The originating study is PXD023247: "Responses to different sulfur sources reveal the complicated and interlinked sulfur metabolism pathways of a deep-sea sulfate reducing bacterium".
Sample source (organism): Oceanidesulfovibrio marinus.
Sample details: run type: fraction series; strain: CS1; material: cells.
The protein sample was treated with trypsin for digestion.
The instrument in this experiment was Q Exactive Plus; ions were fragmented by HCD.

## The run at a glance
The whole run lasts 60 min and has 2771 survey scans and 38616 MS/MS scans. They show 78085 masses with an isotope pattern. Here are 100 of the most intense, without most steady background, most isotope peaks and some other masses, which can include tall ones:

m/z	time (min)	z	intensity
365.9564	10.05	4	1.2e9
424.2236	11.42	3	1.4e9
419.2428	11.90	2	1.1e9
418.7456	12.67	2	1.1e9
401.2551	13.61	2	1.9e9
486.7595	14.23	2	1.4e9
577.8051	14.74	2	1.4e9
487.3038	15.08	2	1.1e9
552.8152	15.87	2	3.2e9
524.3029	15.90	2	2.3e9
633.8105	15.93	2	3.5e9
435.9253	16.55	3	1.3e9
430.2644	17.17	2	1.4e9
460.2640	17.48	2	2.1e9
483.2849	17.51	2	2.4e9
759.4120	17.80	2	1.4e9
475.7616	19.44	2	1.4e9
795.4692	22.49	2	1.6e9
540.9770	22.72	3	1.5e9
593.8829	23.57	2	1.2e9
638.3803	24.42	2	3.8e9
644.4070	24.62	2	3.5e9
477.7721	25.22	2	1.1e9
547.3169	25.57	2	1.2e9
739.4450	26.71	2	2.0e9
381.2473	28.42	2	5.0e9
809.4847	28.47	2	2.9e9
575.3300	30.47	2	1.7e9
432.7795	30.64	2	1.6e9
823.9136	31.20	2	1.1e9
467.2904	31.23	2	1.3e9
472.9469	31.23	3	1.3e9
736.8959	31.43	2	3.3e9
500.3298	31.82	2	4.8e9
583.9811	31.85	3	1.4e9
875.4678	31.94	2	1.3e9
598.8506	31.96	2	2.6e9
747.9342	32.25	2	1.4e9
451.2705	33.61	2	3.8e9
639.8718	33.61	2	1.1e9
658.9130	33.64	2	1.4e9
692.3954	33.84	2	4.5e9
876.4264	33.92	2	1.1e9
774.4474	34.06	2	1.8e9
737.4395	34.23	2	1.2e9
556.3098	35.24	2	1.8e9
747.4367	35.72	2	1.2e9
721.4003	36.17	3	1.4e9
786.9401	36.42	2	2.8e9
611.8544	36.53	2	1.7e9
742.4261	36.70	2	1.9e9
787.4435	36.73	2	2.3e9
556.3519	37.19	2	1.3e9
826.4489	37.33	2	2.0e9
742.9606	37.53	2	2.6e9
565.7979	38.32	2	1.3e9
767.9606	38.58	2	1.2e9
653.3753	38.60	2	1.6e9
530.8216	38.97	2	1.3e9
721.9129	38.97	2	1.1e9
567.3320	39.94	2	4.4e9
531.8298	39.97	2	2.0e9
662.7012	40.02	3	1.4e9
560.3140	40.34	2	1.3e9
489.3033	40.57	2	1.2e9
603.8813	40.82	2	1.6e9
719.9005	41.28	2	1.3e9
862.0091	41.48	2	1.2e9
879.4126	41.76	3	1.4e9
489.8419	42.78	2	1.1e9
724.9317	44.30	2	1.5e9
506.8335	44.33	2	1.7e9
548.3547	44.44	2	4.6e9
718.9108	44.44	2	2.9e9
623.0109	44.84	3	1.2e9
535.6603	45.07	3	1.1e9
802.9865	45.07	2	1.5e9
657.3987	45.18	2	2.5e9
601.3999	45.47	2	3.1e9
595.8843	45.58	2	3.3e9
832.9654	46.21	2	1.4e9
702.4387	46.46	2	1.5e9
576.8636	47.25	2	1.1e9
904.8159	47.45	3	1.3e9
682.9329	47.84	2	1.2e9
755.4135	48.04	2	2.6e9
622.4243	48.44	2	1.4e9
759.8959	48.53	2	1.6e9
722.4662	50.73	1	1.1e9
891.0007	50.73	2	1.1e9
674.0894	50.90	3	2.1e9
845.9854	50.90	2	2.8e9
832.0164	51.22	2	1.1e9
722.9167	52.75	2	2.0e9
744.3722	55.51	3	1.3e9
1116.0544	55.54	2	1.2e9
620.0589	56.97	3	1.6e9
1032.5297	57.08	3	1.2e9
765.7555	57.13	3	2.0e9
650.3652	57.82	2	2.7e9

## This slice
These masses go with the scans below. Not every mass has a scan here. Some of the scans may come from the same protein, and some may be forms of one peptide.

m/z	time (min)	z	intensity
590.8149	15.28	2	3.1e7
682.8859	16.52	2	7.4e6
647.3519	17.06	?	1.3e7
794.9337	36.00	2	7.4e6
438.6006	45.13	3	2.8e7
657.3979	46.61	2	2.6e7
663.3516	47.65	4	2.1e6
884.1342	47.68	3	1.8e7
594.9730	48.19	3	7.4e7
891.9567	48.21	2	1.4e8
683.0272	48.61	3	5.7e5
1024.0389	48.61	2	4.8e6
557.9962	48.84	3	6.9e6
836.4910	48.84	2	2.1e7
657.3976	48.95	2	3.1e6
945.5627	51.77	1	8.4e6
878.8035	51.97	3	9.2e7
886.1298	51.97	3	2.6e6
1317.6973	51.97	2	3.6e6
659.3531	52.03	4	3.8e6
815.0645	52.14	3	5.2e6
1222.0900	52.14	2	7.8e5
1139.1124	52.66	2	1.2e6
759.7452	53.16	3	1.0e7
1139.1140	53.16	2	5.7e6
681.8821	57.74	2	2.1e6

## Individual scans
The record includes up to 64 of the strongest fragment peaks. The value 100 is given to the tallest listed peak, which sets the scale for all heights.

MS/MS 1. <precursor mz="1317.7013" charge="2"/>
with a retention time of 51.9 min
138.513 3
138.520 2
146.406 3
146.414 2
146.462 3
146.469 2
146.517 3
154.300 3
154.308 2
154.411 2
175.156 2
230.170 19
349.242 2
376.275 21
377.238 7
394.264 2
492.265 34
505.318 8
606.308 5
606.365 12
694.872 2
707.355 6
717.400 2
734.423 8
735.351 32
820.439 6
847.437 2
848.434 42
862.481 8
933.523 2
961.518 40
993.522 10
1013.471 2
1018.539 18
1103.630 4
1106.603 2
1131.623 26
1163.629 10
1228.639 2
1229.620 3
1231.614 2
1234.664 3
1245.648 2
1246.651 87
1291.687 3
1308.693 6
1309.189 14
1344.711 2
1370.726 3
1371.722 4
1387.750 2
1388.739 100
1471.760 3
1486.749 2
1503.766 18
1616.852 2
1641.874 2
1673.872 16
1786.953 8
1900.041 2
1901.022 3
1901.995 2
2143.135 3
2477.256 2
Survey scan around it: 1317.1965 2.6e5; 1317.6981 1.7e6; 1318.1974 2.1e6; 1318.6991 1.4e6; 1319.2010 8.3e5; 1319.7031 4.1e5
Peak identities: 230.17 is whole tag | 349.24 is a1 | 376.28 is y1 | 377.24 is b1 | 492.27 is b2 | 505.32 is y2 | 606.31 is b3 | 606.37 is y3 | 694.87 is y11 2+ | 707.36 is a4 | 717.40 is y4-NH3 | 734.42 is y4 | 735.35 is b4 | 820.44 is a5 | 848.43 is b5 | 862.48 is y5 | 933.52 is a6 | 961.52 is b6 | 993.52 is y6 | 1018.54 is b7 | 1103.63 is a8 | 1106.60 is y7 | 1131.62 is b8 | 1163.63 is y8 | 1228.64 is b9-H2O | 1229.62 is b9-NH3 | 1234.66 is y9 | 1246.65 is b9 | 1291.69 is y10 | 1308.69 is precursor-H2O 2+ | 1309.19 is precursor-NH3 2+ | 1370.73 is y11-H2O | 1371.72 is y11-NH3 | 1388.74 is y11 | 1471.76 is b12 | 1486.75 is y12-NH3 | 1503.77 is y12 | 1616.85 is y13 | 1641.87 is b14 | 1673.87 is y14 | 1786.95 is y15 | 1900.04 is y16 | 2143.14 is y18
Proposed peptide: [+229.1629]-FDNEIIGIDPGAGIMQQTEK[+229.1629]
Confidence: 99%
Close rivals: none in contention

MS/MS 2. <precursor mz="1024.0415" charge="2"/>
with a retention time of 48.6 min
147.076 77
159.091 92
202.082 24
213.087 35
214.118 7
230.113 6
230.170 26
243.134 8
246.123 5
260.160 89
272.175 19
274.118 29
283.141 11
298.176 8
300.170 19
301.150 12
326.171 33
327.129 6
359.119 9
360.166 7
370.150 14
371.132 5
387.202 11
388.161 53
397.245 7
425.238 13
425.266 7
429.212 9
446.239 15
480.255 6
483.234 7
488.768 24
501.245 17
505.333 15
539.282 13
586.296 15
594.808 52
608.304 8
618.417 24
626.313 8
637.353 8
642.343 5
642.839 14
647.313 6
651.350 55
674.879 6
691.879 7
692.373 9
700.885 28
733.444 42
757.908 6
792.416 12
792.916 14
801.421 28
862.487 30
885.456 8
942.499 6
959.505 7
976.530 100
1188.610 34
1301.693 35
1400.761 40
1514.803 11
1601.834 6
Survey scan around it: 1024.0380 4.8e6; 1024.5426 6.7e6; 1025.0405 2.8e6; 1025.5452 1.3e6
Peak identities: 147.08 is y1 | 159.09 is immonium W | 202.08 is NS internal | 213.09 is PD internal | 214.12 is VN internal | 230.17 is whole tag | 243.13 is y2-NH3 | 246.12 is SW-CO internal | 260.16 is y2 | 272.18 is WL-CO internal | 274.12 is SW internal | 283.14 is VNS-H2O internal | 300.17 is WL internal | 301.15 is VNS internal | 326.17 is PDL internal | 327.13 is NPD internal | 359.12 is DEN internal | 370.15 is NSW-H2O internal | 387.20 is SWL internal | 388.16 is NSW internal | 425.24 is PDLV internal | 429.21 is y3-NH3 | 446.24 is y3 | 501.25 is NSWL internal | 505.33 is b2 | 539.28 is PDLVN internal | 586.30 is b8-NH3 2+ | 594.81 is b8 2+ | 618.42 is b3 | 626.31 is PDLVNS internal | 642.34 is b9-H2O 2+ | 642.84 is b9-NH3 2+ | 647.31 is y5 | 651.35 is b9 2+ | 691.88 is b10-H2O 2+ | 692.37 is b10-NH3 2+ | 700.89 is b10 2+ | 733.44 is b4 | 757.91 is b11 2+ | 792.42 is b12-H2O 2+ | 792.92 is b12-H2O 2+ isotope | 801.42 is b12 2+ | 862.49 is b5 | 885.46 is b13-H2O 2+ | 959.51 is b6-NH3 | 976.53 is b6 | 1188.61 is b8 | 1301.69 is b9 | 1400.76 is b10 | 1514.80 is b11 | 1601.83 is b12
Proposed peptide: K[+229.1629]FIDENPDLVNSWLQ
Confidence: 90%
Close rivals: [+229.1629]-KFIDENPDLVNSWLQ [10%]
Same sequence; the site is what is uncertain.

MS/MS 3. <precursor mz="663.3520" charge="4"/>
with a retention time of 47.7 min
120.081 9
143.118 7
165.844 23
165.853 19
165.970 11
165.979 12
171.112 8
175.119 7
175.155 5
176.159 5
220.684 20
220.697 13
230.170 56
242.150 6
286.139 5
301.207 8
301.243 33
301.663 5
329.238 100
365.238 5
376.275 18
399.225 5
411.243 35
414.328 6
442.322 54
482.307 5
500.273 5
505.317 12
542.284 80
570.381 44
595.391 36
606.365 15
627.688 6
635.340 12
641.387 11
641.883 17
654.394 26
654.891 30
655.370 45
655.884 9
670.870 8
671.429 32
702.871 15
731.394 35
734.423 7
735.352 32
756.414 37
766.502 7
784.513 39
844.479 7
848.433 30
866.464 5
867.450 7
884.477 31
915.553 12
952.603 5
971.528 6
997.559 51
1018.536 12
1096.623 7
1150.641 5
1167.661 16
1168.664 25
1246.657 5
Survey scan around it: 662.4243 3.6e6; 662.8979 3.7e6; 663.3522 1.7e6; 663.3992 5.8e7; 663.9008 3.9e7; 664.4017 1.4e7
Against scan 1, the neutral mass is about 15.99 Da heavier. Shared peaks include that scan's b4, b5, b7, b9, y1, y2, y3 and y4. Moved by the same mass, divided by the ion's charge: scan 1's y11 2+ to 702.87.
Peak identities: 120.08 is immonium F | 230.17 is whole tag | 376.28 is y1 | 505.32 is y2 | 606.37 is y3 | 670.87 is y11-CH4SO 2+ | 702.87 is y11 2+ | 734.42 is y4 | 735.35 is b4 | 844.48 is y5-H2O | 848.43 is b5 | 1018.54 is b7 | 1246.66 is b9
Proposed peptide: [+229.1629]-FDNEIIGIDPGAGIM[+15.9949]QQTEK[+229.1629]
Confidence: 90%
Close rivals: none in contention

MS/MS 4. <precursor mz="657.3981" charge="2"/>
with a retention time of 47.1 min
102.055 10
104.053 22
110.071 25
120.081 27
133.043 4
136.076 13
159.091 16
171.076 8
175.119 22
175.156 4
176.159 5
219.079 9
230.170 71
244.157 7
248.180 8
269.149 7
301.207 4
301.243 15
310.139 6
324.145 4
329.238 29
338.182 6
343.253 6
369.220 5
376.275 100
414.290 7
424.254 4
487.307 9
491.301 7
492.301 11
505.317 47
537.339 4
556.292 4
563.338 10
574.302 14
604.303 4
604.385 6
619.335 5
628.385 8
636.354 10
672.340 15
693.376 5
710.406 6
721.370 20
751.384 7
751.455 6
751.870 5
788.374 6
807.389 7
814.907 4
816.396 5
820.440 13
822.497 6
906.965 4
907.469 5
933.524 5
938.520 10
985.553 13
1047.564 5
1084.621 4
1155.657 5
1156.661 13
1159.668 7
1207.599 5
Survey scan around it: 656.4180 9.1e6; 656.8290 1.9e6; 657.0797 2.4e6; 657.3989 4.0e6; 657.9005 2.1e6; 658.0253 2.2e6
Peak identities: 120.08 is immonium F | 136.08 is immonium Y | 230.17 is whole tag | 301.24 is a1 | 329.24 is b1 | 376.28 is y1 | 491.30 is y2 | 492.30 is b2 | 563.34 is b3 | 604.39 is y3 | 710.41 is b4 | 751.46 is y4 | 822.50 is y5 | 938.52 is b6 | 985.55 is y6
Proposed peptide: [+229.1629]-VYAFLDK[+229.1629]
Confidence: 99%
Close rivals: none in contention
Likely co-fragmented peptide: [+229.1629]-EGGTFVLNC[+57.0215]HWTLEDMEK[+229.1629]/4 at m/z 656.83, with 505.32 is y2 | 574.30 is b4 | 636.35 is y3 | 721.37 is b5 | 751.38 is y4 | 820.44 is b6 | 933.52 is b7 | 1047.56 is b8 | 1207.60 is b9

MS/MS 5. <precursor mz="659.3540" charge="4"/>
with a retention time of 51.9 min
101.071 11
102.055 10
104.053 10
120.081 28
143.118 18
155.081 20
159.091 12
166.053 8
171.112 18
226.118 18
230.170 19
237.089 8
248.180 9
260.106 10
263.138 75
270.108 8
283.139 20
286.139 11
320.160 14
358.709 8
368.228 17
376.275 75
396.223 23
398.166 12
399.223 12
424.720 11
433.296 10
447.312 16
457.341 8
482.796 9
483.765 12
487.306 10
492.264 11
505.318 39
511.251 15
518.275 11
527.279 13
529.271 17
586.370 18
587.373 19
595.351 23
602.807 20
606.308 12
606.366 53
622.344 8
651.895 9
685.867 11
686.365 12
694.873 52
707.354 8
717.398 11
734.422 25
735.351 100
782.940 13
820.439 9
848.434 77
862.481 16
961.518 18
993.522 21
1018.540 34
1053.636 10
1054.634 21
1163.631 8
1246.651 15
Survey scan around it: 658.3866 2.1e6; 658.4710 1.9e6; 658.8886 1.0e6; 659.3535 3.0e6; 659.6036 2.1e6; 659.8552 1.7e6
The same neutral mass as scan 1, at another charge and at about the same time. Shared peaks include scan 1's y1, y2, y3, y4, y5, y6, y8 and y11 2+.
Peak identities: 101.07 is immonium Q | 102.06 is immonium E | 104.05 is immonium M | 120.08 is immonium F | 143.12 is IG-CO internal | 155.08 is PG internal | 171.11 is IG internal | 226.12 is PGA internal | 230.17 is whole tag | 260.11 is MQ internal | 270.11 is DPG internal | 283.14 is PGAG internal | 286.14 is GID internal | 358.71 is y4-H2O 2+ | 376.28 is y1 | 396.22 is PGAGI internal | 399.22 is IGID internal | 487.31 is y2-H2O | 492.26 is b2 | 505.32 is y2 | 606.31 is b3 | 606.37 is y3 | 685.87 is y11-H2O 2+ | 686.37 is y11-NH3 2+ | 694.87 is y11 2+ | 707.35 is a4 | 717.40 is y4-NH3 | 734.42 is y4 | 735.35 is b4 | 820.44 is a5 | 848.43 is b5 | 862.48 is y5 | 961.52 is b6 | 993.52 is y6 | 1018.54 is b7 | 1163.63 is y8 | 1246.65 is b9
Proposed peptide: [+229.1629]-FDNEIIGIDPGAGIMQQTEK[+229.1629]
Confidence: 99%
Close rivals: none in contention

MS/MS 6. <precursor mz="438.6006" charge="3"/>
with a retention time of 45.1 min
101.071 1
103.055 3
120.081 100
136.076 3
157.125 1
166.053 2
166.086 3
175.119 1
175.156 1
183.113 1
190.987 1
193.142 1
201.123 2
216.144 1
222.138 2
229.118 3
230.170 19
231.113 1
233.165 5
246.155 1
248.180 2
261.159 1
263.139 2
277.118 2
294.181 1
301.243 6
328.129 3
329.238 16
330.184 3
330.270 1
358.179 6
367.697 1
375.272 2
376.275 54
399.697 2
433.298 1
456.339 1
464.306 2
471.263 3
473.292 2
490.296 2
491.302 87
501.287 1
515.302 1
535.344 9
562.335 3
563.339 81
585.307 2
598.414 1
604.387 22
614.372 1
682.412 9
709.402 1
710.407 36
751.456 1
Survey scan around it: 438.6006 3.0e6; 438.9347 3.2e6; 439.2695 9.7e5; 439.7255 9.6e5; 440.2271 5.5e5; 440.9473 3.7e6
The same neutral mass as scan 4, at another charge, but 2 min earlier. The peaks in common include that scan's b1, b3, b4, y1, y2, y3 and y4.
Peak identities: 120.08 is immonium F | 136.08 is immonium Y | 201.12 is LD-CO internal | 229.12 is LD internal | 230.17 is whole tag | 233.17 is FL-CO internal | 246.16 is y2 2+ | 261.16 is FL internal | 294.18 is y3-NH3 2+ | 301.24 is a1 | 329.24 is b1 | 376.28 is y1 | 464.31 is a2 | 473.29 is y2-H2O | 491.30 is y2 | 535.34 is a3 | 563.34 is b3 | 604.39 is y3 | 682.41 is a4 | 710.41 is b4 | 751.46 is y4
Proposed peptide: [+229.1629]-VYAFLDK[+229.1629]
Confidence: 95%
Close rivals: none in contention

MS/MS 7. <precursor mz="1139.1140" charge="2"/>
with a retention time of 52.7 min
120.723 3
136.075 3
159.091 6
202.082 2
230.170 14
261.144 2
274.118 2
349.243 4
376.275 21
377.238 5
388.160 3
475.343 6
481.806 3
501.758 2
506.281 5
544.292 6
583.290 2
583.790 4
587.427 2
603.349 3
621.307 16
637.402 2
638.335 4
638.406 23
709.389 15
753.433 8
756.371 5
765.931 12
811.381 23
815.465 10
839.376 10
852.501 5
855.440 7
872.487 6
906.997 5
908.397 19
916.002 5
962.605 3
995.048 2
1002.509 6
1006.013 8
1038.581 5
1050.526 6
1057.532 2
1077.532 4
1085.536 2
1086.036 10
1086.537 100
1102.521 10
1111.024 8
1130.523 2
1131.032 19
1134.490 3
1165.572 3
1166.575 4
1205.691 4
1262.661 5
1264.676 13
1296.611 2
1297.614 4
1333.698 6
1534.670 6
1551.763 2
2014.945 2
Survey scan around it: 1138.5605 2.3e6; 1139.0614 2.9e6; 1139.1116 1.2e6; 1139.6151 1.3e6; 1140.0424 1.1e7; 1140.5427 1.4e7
Peak identities: 159.09 is immonium W | 230.17 is whole tag | 261.14 is y2 | 587.43 is b1 | 709.39 is b8 2+ | 765.93 is b9 2+ | 815.47 is b10 2+ | 872.49 is b11 2+ | 907.00 is b12-H2O 2+ | 916.00 is b12 2+ | 962.61 is b4 | 1205.69 is b6 | 1297.61 is y11-H2O
Proposed peptide: [+229.1629]-K[+229.1629]FIDENPDLVNSWLQ[+0.9840]
Confidence: 75%
Close rivals: none in contention

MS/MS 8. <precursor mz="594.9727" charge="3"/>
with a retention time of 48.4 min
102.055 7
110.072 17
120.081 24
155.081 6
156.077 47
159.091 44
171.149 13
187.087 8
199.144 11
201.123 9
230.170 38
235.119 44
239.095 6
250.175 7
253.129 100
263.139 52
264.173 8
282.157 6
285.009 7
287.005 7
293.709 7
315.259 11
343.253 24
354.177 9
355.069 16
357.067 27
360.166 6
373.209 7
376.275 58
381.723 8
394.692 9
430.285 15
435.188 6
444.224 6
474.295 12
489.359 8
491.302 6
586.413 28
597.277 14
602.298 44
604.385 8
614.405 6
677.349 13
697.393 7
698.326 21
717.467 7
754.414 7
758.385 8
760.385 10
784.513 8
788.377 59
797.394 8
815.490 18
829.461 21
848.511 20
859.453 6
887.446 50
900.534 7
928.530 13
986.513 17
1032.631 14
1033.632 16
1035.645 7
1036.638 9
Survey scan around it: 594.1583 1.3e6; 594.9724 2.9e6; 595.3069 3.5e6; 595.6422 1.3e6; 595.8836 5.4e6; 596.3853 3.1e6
Peak identities: 102.06 is immonium E | 110.07 is immonium H | 156.08 is y1 | 159.09 is immonium W | 230.17 is whole tag | 235.12 is y2-H2O | 253.13 is y2 | 354.18 is y3 | 444.22 is VTGW internal | 597.28 is y5 | 602.30 is b3 | 698.33 is y6 | 760.39 is a4 | 788.38 is b4 | 797.39 is y7 | 859.45 is a5 | 887.45 is b5 | 986.51 is b6
Proposed peptide: [+229.1629]-NEEWVVVTGWTPH
Confidence: 99%
Close rivals: none in contention

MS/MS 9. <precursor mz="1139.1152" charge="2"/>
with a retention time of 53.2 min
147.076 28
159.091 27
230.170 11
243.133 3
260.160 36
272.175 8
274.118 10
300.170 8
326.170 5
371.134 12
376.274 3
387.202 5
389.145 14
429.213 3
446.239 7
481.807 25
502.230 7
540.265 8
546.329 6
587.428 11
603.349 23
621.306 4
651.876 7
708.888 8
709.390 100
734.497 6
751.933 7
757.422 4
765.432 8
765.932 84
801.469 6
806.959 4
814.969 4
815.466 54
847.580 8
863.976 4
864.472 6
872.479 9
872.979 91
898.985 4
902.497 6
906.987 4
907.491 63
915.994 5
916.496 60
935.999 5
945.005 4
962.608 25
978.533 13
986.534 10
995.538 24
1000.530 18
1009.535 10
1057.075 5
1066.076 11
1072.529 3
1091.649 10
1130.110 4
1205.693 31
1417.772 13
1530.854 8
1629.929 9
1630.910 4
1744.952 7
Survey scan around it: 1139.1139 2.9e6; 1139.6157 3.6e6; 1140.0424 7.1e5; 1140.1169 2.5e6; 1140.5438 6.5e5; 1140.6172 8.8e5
Compared with scan 2, the neutral mass is about 230.15 Da heavier. The peaks in common include scan 2's y1, y2 and y3. Moved by the same mass, divided by the ion's charge: that scan's b11 to 1744.95, b11 2+ to 872.98, b12 2+ to 916.50.
Peak identities: 147.08 is y1 | 159.09 is immonium W | 230.17 is whole tag | 243.13 is y2-NH3 | 260.16 is y2 | 272.18 is WL-CO internal | 274.12 is SW internal | 300.17 is WL internal | 326.17 is PDL internal | 371.13 is N[+0.9840]SW-H2O internal | 387.20 is SWL internal | 389.15 is N[+0.9840]SW internal | 429.21 is y3-NH3 | 446.24 is y3 | 502.23 is N[+0.9840]SWL internal | 540.27 is PDLVN[+0.9840] internal | 587.43 is b1 | 651.88 is b7 2+ | 709.39 is b8 2+ | 734.50 is b2 | 757.42 is b9-NH3 2+ | 765.93 is b9 2+ | 806.96 is b10-NH3 2+ | 815.47 is b10 2+ | 847.58 is b3 | 863.98 is b11-H2O 2+ | 864.47 is b11-NH3 2+ | 872.98 is b11 2+ | 907.49 is b12-H2O 2+ | 916.50 is b12 2+ | 962.61 is b4 | 1000.53 is b13-H2O 2+ | 1009.54 is b13 2+ | 1057.08 is b14-H2O 2+ | 1066.08 is b14 2+ | 1072.53 is y9 | 1091.65 is b5 | 1130.11 is precursor-H2O 2+ | 1205.69 is b6 | 1417.77 is b8 | 1530.85 is b9 | 1629.93 is b10 | 1744.95 is b11
Proposed peptide: [+229.1629]-K[+229.1629]FIDENPDLVN[+0.9840]SWLQ
Confidence: 99%
Close rivals: none in contention

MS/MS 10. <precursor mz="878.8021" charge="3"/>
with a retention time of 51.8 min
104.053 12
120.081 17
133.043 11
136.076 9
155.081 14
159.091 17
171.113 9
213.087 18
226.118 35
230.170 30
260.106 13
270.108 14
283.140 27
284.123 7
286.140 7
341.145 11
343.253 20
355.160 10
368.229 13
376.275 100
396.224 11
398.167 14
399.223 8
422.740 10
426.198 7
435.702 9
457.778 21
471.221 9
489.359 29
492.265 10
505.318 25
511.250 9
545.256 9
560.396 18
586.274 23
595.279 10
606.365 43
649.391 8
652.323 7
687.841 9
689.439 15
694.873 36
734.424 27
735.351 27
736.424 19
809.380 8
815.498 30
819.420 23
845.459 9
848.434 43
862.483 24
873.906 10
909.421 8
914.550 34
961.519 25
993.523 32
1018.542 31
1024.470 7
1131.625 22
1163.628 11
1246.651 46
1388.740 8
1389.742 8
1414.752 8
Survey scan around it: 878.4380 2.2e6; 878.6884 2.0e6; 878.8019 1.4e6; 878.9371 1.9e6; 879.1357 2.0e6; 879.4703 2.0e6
The same neutral mass as scan 5, in a different charge state and at about the same time. The peaks in common include scan 5's y1, y2, y3, y4, y5, y6, y8 and y11 2+.
Peak identities: 104.05 is immonium M | 120.08 is immonium F | 155.08 is PG internal | 171.11 is IG internal | 213.09 is DP internal | 226.12 is PGA internal | 230.17 is whole tag | 260.11 is MQ internal | 270.11 is DPG internal | 283.14 is PGAG internal | 286.14 is GID internal | 341.15 is DPGA internal | 376.28 is y1 | 396.22 is PGAGI internal | 399.22 is IGID internal | 422.74 is y5-H2O 2+ | 492.27 is b2 | 505.32 is y2 | 606.37 is y3 | 694.87 is y11 2+ | 734.42 is y4 | 735.35 is b4 | 845.46 is y5-NH3 | 848.43 is b5 | 862.48 is y5 | 961.52 is b6 | 993.52 is y6 | 1018.54 is b7 | 1131.63 is b8 | 1163.63 is y8 | 1246.65 is b9 | 1388.74 is y11 | 1389.74 is y11 isotope
Proposed peptide: [+229.1629]-FDNEIIGIDPGAGIMQQTEK[+229.1629]
Confidence: 99%
Close rivals: none in contention

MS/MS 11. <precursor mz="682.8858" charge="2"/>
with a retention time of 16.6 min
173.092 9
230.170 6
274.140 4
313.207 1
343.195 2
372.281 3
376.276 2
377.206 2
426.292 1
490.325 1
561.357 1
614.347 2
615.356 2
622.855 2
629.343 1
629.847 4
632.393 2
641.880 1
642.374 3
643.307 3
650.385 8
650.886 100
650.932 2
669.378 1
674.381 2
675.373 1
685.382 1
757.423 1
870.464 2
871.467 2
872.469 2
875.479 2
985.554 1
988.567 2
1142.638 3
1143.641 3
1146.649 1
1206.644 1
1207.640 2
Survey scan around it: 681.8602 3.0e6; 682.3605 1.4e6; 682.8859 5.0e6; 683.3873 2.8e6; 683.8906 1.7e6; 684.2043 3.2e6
Peak identities: no assignments
Proposed peptide: unassigned

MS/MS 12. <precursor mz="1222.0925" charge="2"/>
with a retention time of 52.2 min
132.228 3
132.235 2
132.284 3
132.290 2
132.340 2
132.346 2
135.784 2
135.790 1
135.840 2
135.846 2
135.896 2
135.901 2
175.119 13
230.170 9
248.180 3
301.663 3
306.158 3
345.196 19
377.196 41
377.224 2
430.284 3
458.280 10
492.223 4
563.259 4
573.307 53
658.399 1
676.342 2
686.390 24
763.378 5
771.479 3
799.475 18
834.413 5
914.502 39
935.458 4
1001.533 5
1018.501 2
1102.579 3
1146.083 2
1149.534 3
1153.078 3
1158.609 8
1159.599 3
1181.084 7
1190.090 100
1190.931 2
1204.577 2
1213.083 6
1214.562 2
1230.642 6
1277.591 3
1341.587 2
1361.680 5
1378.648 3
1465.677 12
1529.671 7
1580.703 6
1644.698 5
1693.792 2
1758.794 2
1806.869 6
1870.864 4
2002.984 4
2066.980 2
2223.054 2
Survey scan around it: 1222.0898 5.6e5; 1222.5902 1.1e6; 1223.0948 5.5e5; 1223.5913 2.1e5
Peak identities: 175.12 is y1 | 230.17 is whole tag | 306.16 is y2 | 345.20 is b1 | 377.20 is y3 | 430.28 is a2 | 458.28 is b2 | 492.22 is y4 | 563.26 is y5 | 573.31 is b3 | 658.40 is a4 | 676.34 is y6 | 686.39 is b4 | 763.38 is y7 | 771.48 is a5 | 799.48 is b5 | 834.41 is y8 | 914.50 is b6 | 935.46 is y9 | 1001.53 is b7 | 1018.50 is y10-CH4SO | 1102.58 is b8 | 1149.53 is y11-CH4SO | 1159.60 is b9 | 1190.09 is precursor-CH4SO 2+ | 1213.08 is precursor-H2O 2+ | 1230.64 is b10 | 1277.59 is y13-CH4SO | 1341.59 is y13 | 1361.68 is b11 | 1378.65 is y14-CH4SO | 1465.68 is y15-CH4SO | 1529.67 is y15 | 1580.70 is y16-CH4SO | 1644.70 is y16 | 1693.79 is y17-CH4SO | 1806.87 is y18-CH4SO | 1870.86 is y18 | 2002.98 is b18-CH4SO | 2066.98 is b18
Proposed peptide: [+229.1629]-DLDLIDSTGAMM[+15.9949]TASLADAMR
Confidence: 95%
Close rivals: none in contention

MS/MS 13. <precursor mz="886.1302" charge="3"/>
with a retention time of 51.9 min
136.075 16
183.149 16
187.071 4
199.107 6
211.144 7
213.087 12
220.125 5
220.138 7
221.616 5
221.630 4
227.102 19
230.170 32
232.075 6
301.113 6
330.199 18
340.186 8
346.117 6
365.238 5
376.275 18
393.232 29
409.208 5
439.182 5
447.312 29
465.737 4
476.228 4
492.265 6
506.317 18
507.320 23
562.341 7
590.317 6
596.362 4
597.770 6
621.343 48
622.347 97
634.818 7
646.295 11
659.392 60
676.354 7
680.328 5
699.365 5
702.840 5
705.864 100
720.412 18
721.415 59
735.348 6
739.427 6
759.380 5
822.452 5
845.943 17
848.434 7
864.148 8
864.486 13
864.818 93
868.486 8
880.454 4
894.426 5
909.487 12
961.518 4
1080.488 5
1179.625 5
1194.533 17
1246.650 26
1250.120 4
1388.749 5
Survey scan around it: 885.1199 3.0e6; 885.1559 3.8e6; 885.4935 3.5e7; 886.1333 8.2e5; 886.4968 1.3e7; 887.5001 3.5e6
Peak identities: 230.17 is whole tag | 376.28 is y1 | 492.27 is b2 | 735.35 is b4 | 848.43 is b5 | 880.45 is precursor-NH3 3+ | 961.52 is b6 | 1388.75 is y11
Proposed peptide: [+229.1629]-FDNEIIGIDPGAGIMQQTEK[+229.1629] + a sodium ion in place of a proton (+21.982 Da) (site open)
Confidence: 40%
Close rivals: none in contention

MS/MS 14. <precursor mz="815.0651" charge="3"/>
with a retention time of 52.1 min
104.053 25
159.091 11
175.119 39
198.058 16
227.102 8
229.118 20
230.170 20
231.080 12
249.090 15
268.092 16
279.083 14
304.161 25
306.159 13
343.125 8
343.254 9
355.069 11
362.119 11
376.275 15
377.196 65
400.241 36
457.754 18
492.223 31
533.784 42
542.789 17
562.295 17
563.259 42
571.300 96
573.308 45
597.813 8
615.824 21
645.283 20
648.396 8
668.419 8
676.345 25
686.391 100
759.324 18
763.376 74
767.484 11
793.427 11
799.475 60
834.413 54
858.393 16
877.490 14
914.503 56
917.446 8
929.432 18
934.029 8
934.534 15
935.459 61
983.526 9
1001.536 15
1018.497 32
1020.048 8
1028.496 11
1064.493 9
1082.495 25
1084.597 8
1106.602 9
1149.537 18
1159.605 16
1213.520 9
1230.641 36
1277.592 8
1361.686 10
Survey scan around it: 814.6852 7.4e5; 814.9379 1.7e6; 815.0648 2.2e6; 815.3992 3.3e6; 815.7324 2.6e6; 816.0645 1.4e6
The same neutral mass as scan 12, in a different charge state and at about the same time. The peaks in common include that scan's y2, y3, y4, y5, y6, y7, y8 and y9.
Peak identities: 104.05 is immonium M | 175.12 is y1 | 229.12 is LD internal | 230.17 is whole tag | 231.08 is M[+15.9949]T-H2O internal | 249.09 is M[+15.9949]T internal | 279.08 is MM[+15.9949] internal | 306.16 is y2 | 377.20 is y3 | 492.22 is y4 | 563.26 is y5 | 573.31 is b3 | 676.35 is y6 | 686.39 is b4 | 763.38 is y7 | 799.48 is b5 | 834.41 is y8 | 914.50 is b6 | 917.45 is y9-H2O | 935.46 is y9 | 983.53 is b7-H2O | 1001.54 is b7 | 1018.50 is y10-CH4SO | 1064.49 is y10-H2O | 1082.50 is y10 | 1149.54 is y11-CH4SO | 1159.61 is b9 | 1230.64 is b10 | 1277.59 is y13-CH4SO | 1361.69 is b11
Proposed peptide: [+229.1629]-DLDLIDSTGAMM[+15.9949]TASLADAMR
Confidence: 98%
Close rivals: none in contention

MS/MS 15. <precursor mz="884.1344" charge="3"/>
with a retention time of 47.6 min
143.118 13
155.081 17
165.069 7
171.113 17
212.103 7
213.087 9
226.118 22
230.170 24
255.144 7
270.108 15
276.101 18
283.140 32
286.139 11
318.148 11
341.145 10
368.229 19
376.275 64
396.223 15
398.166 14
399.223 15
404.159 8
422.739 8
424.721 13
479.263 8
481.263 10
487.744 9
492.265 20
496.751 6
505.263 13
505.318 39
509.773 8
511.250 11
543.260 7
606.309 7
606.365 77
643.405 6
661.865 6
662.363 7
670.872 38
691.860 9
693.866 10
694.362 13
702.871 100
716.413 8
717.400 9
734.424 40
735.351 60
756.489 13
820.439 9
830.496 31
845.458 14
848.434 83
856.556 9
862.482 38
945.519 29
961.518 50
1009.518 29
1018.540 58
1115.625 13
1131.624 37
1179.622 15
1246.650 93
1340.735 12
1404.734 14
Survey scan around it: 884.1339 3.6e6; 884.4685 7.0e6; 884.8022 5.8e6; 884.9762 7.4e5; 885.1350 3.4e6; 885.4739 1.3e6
Same neutral mass as scan 3, in a different charge state and at about the same time. Shared peaks include that scan's b5, b7, b9, y1, y2, y3, y4 and y11 2+.
Peak identities: 143.12 is IG-CO internal | 155.08 is PG internal | 171.11 is IG internal | 213.09 is DP internal | 226.12 is PGA internal | 230.17 is whole tag | 270.11 is DPG internal | 276.10 is M[+15.9949]Q internal | 283.14 is PGAG internal | 286.14 is GID internal | 318.15 is GIM[+15.9949] internal | 341.15 is DPGA internal | 376.28 is y1 | 396.22 is PGAGI internal | 399.22 is IGID internal | 404.16 is M[+15.9949]QQ internal | 422.74 is y5-H2O 2+ | 492.27 is b2 | 496.75 is y6-NH3 2+ | 505.26 is y6 2+ | 505.32 is y2 | 543.26 is PGAGIM[+15.9949] internal | 606.31 is b3 | 606.37 is y3 | 670.87 is y11-CH4SO 2+ | 693.87 is y11-H2O 2+ | 694.36 is y11-NH3 2+ | 702.87 is y11 2+ | 716.41 is y4-H2O | 717.40 is y4-NH3 | 734.42 is y4 | 735.35 is b4 | 820.44 is a5 | 845.46 is y5-NH3 | 848.43 is b5 | 862.48 is y5 | 945.52 is y6-CH4SO | 961.52 is b6 | 1009.52 is y6 | 1018.54 is b7 | 1115.63 is y8-CH4SO | 1131.62 is b8 | 1179.62 is y8 | 1246.65 is b9 | 1340.74 is y11-CH4SO | 1404.73 is y11
Proposed peptide: [+229.1629]-FDNEIIGIDPGAGIM[+15.9949]QQTEK[+229.1629]
Confidence: 99%
Close rivals: none in contention

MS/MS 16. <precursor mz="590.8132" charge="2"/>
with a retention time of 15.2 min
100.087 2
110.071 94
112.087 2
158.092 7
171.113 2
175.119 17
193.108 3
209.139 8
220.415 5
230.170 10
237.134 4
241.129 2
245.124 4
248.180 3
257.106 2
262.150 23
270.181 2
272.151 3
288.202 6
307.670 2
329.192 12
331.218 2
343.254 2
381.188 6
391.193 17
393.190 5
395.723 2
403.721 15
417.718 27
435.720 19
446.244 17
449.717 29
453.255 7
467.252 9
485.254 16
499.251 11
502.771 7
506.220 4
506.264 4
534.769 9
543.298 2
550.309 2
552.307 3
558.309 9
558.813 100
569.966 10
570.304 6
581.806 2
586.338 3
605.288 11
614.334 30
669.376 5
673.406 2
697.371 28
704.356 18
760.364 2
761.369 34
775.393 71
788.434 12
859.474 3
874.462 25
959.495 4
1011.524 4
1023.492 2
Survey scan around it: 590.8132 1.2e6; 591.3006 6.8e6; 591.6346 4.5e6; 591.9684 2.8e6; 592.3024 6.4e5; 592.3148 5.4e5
Peak identities: 112.09 is immonium R-NH3 | 158.09 is y1-NH3 | 175.12 is y1 | 230.17 is whole tag | 329.19 is y3-CH4SO | 331.22 is b1 | 381.19 is y7-H2O 2+ | 393.19 is y3 | 558.81 is precursor-CH4SO 2+ | 581.81 is precursor-H2O 2+ | 673.41 is b5 | 788.43 is b6 | 859.47 is b7
Proposed peptide: [+229.1629]-TASLADAM[+15.9949]R
Confidence: 60%
Close rivals: none in contention

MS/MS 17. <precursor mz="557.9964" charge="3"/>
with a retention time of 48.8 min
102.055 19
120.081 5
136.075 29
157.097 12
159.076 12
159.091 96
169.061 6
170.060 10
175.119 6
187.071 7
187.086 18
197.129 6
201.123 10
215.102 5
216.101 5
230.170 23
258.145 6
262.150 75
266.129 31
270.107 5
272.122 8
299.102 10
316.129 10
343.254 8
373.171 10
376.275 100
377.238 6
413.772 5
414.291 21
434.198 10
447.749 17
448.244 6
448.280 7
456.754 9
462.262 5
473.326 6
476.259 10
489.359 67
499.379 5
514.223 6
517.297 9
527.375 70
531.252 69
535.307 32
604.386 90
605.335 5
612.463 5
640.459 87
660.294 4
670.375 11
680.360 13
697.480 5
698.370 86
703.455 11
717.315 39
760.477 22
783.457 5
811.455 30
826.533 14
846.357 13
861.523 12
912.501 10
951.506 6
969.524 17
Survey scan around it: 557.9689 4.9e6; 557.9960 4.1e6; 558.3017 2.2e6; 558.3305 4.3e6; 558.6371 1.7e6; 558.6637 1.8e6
Peak identities: 120.08 is immonium F | 136.08 is immonium Y | 230.17 is whole tag | 258.15 is TGV internal | 272.12 is GVD internal | 373.17 is TGVD internal | 376.28 is y1 | 377.24 is b1 | 448.28 is b2 | 489.36 is y2 | 517.30 is b3-H2O | 535.31 is b3 | 604.39 is y3 | 670.38 is a4 | 680.36 is b4-H2O | 698.37 is b4 | 703.46 is y4 | 760.48 is y5 | 783.46 is a5 | 811.46 is b5 | 861.52 is y6 | 912.50 is b6 | 951.51 is b7-H2O | 969.52 is b7
Proposed peptide: [+229.1629]-FASYITGVDIK[+229.1629]
Confidence: 99%
Close rivals: none in contention

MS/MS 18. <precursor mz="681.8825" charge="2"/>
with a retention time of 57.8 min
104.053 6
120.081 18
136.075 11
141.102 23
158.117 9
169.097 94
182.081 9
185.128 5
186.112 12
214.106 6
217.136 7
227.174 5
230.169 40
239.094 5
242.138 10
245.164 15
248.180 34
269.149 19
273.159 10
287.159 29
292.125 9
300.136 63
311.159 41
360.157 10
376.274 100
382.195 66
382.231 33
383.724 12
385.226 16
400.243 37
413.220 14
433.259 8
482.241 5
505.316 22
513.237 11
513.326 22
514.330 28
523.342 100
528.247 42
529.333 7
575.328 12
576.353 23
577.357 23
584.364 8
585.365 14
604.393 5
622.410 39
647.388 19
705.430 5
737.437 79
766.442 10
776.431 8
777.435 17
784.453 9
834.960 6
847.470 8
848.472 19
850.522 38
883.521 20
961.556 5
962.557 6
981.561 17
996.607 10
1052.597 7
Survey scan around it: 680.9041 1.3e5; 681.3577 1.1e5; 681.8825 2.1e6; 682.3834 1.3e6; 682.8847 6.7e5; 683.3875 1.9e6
Peak identities: no assignments
Proposed peptide: no confident match

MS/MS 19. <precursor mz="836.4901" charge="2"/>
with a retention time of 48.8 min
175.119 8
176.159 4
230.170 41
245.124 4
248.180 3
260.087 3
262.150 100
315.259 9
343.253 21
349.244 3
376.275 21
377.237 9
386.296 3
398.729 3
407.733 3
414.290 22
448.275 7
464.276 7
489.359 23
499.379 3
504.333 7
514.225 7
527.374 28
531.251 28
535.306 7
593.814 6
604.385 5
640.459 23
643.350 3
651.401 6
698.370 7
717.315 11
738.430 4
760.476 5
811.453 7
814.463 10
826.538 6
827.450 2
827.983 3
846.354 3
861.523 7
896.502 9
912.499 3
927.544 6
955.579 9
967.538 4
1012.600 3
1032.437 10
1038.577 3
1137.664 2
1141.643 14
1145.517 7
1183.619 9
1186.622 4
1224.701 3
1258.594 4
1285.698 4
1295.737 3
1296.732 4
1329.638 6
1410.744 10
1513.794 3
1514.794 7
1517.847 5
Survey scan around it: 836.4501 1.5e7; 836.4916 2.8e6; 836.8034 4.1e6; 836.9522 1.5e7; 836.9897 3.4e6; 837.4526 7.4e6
Same neutral mass as scan 17, in a different charge state and at about the same time. The peaks in common include scan 17's b4, b5, b6, y1, y2, y3, y5 and y6.
Peak identities: 230.17 is whole tag | 349.24 is a1 | 376.28 is y1 | 377.24 is b1 | 448.28 is b2 | 489.36 is y2 | 535.31 is b3 | 604.39 is y3 | 698.37 is b4 | 760.48 is y5 | 811.45 is b5 | 861.52 is y6 | 912.50 is b6 | 1137.66 is y8 | 1183.62 is b9 | 1224.70 is y9 | 1295.74 is y10 | 1296.73 is y10 isotope
Proposed peptide: [+229.1629]-FASYITGVDIK[+229.1629]
Confidence: 99%
Close rivals: none in contention
Likely co-fragmented peptide: [+229.1629]-GLGGNSVISDGVIAAAGTSFQK[+229.1629]/3 at m/z 836.47, with 504.33 is y2 | 651.40 is y3 | 738.43 is y4 | 814.46 is b7 | 896.50 is y6 | 927.54 is b8 | 967.54 is y7 | 1038.58 is y8 | 1186.62 is b11 | 1285.70 is b12

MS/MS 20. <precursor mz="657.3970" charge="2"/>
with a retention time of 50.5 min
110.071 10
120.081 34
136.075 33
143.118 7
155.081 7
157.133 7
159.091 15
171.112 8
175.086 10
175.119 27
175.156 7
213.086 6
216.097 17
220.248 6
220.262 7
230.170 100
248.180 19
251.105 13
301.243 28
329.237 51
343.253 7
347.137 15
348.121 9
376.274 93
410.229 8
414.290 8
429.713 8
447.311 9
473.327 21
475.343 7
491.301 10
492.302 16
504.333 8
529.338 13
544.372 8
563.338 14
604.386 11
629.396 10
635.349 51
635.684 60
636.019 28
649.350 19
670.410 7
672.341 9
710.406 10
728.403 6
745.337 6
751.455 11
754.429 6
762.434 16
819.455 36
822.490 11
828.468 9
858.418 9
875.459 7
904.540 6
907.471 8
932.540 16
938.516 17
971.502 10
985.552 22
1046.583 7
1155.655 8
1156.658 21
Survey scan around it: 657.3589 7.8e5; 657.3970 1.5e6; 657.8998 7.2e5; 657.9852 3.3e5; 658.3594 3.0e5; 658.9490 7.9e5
The same neutral mass as scan 6, at another charge, but 5 min later. Shared peaks include scan 6's b1, b3, b4, y1, y2, y3 and y4.
Peak identities: 120.08 is immonium F | 136.08 is immonium Y | 230.17 is whole tag | 301.24 is a1 | 329.24 is b1 | 376.27 is y1 | 491.30 is y2 | 492.30 is b2 | 563.34 is b3 | 604.39 is y3 | 710.41 is b4 | 751.46 is y4 | 822.49 is y5 | 938.52 is b6 | 985.55 is y6
Proposed peptide: [+229.1629]-VYAFLDK[+229.1629]
Confidence: 99%
Close rivals: none in contention

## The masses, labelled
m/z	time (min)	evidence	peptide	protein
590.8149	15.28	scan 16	[+229.1629]-TASLADAM[+15.9949]R (uncertain)	Glycine betaine ABC transporter substrate-binding protein (A0A6P1ZJF1), if the peptide is right
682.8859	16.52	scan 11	unlabelled	-
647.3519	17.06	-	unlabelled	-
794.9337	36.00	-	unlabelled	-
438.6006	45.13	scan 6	[+229.1629]-VYAFLDK[+229.1629]	Glycine betaine ABC transporter substrate-binding protein (A0A6P1ZJF1)
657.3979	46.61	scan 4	[+229.1629]-VYAFLDK[+229.1629]	Glycine betaine ABC transporter substrate-binding protein (A0A6P1ZJF1)
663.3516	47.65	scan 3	[+229.1629]-FDNEIIGIDPGAGIM[+15.9949]QQTEK[+229.1629]	Glycine betaine ABC transporter substrate-binding protein (A0A6P1ZJF1)
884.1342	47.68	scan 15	[+229.1629]-FDNEIIGIDPGAGIM[+15.9949]QQTEK[+229.1629]	Glycine betaine ABC transporter substrate-binding protein (A0A6P1ZJF1)
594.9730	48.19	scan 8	[+229.1629]-NEEWVVVTGWTPH	Glycine betaine ABC transporter substrate-binding protein (A0A6P1ZJF1)
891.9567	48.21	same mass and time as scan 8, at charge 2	[+229.1629]-NEEWVVVTGWTPH	Glycine betaine ABC transporter substrate-binding protein (A0A6P1ZJF1)
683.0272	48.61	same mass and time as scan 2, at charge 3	K[+229.1629]FIDENPDLVNSWLQ (site uncertain)	Glycine betaine ABC transporter substrate-binding protein (A0A6P1ZJF1)
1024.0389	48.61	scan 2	K[+229.1629]FIDENPDLVNSWLQ (site uncertain)	Glycine betaine ABC transporter substrate-binding protein (A0A6P1ZJF1)
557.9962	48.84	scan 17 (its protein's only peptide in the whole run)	[+229.1629]-FASYITGVDIK[+229.1629]	Glycosyltransferase family 2 protein (A0A6P1ZJT0) (rests on one peptide)
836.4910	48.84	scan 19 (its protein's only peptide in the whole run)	[+229.1629]-FASYITGVDIK[+229.1629]	Glycosyltransferase family 2 protein (A0A6P1ZJT0) (rests on one peptide)
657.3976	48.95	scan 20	[+229.1629]-VYAFLDK[+229.1629]	Glycine betaine ABC transporter substrate-binding protein (A0A6P1ZJF1)
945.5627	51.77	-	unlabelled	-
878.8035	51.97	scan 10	[+229.1629]-FDNEIIGIDPGAGIMQQTEK[+229.1629]	Glycine betaine ABC transporter substrate-binding protein (A0A6P1ZJF1)
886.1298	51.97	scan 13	[+229.1629]-FDNEIIGIDPGAGIMQQTEK[+229.1629] with a sodium ion in place of a proton (+21.982 Da); the site is not settled (only a guess)	Glycine betaine ABC transporter substrate-binding protein (A0A6P1ZJF1), if the peptide is right
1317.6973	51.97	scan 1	[+229.1629]-FDNEIIGIDPGAGIMQQTEK[+229.1629]	Glycine betaine ABC transporter substrate-binding protein (A0A6P1ZJF1)
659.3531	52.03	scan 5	[+229.1629]-FDNEIIGIDPGAGIMQQTEK[+229.1629]	Glycine betaine ABC transporter substrate-binding protein (A0A6P1ZJF1)
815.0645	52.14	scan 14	[+229.1629]-DLDLIDSTGAMM[+15.9949]TASLADAMR	Glycine betaine ABC transporter substrate-binding protein (A0A6P1ZJF1)
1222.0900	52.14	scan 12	[+229.1629]-DLDLIDSTGAMM[+15.9949]TASLADAMR	Glycine betaine ABC transporter substrate-binding protein (A0A6P1ZJF1)
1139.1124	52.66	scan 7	[+229.1629]-K[+229.1629]FIDENPDLVNSWLQ[+0.9840] (uncertain)	Glycine betaine ABC transporter substrate-binding protein (A0A6P1ZJF1), if the peptide is right
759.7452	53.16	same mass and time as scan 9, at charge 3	[+229.1629]-K[+229.1629]FIDENPDLVN[+0.9840]SWLQ	Glycine betaine ABC transporter substrate-binding protein (A0A6P1ZJF1)
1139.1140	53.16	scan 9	[+229.1629]-K[+229.1629]FIDENPDLVN[+0.9840]SWLQ	Glycine betaine ABC transporter substrate-binding protein (A0A6P1ZJF1)
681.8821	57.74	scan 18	unlabelled	-

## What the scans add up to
- Scans 1, 2, 3, 4, 5, 6, 8, 9, 10, 12, 14, 15 and 20: 5 peptides of Glycine betaine ABC transporter substrate-binding protein (DQK91_03140, A0A6P1ZJF1). These scans cover residues 134-153, 162-195, 236-242 and 269-283 of its 283 residues. Scans 7, 13 and 16 may belong here too.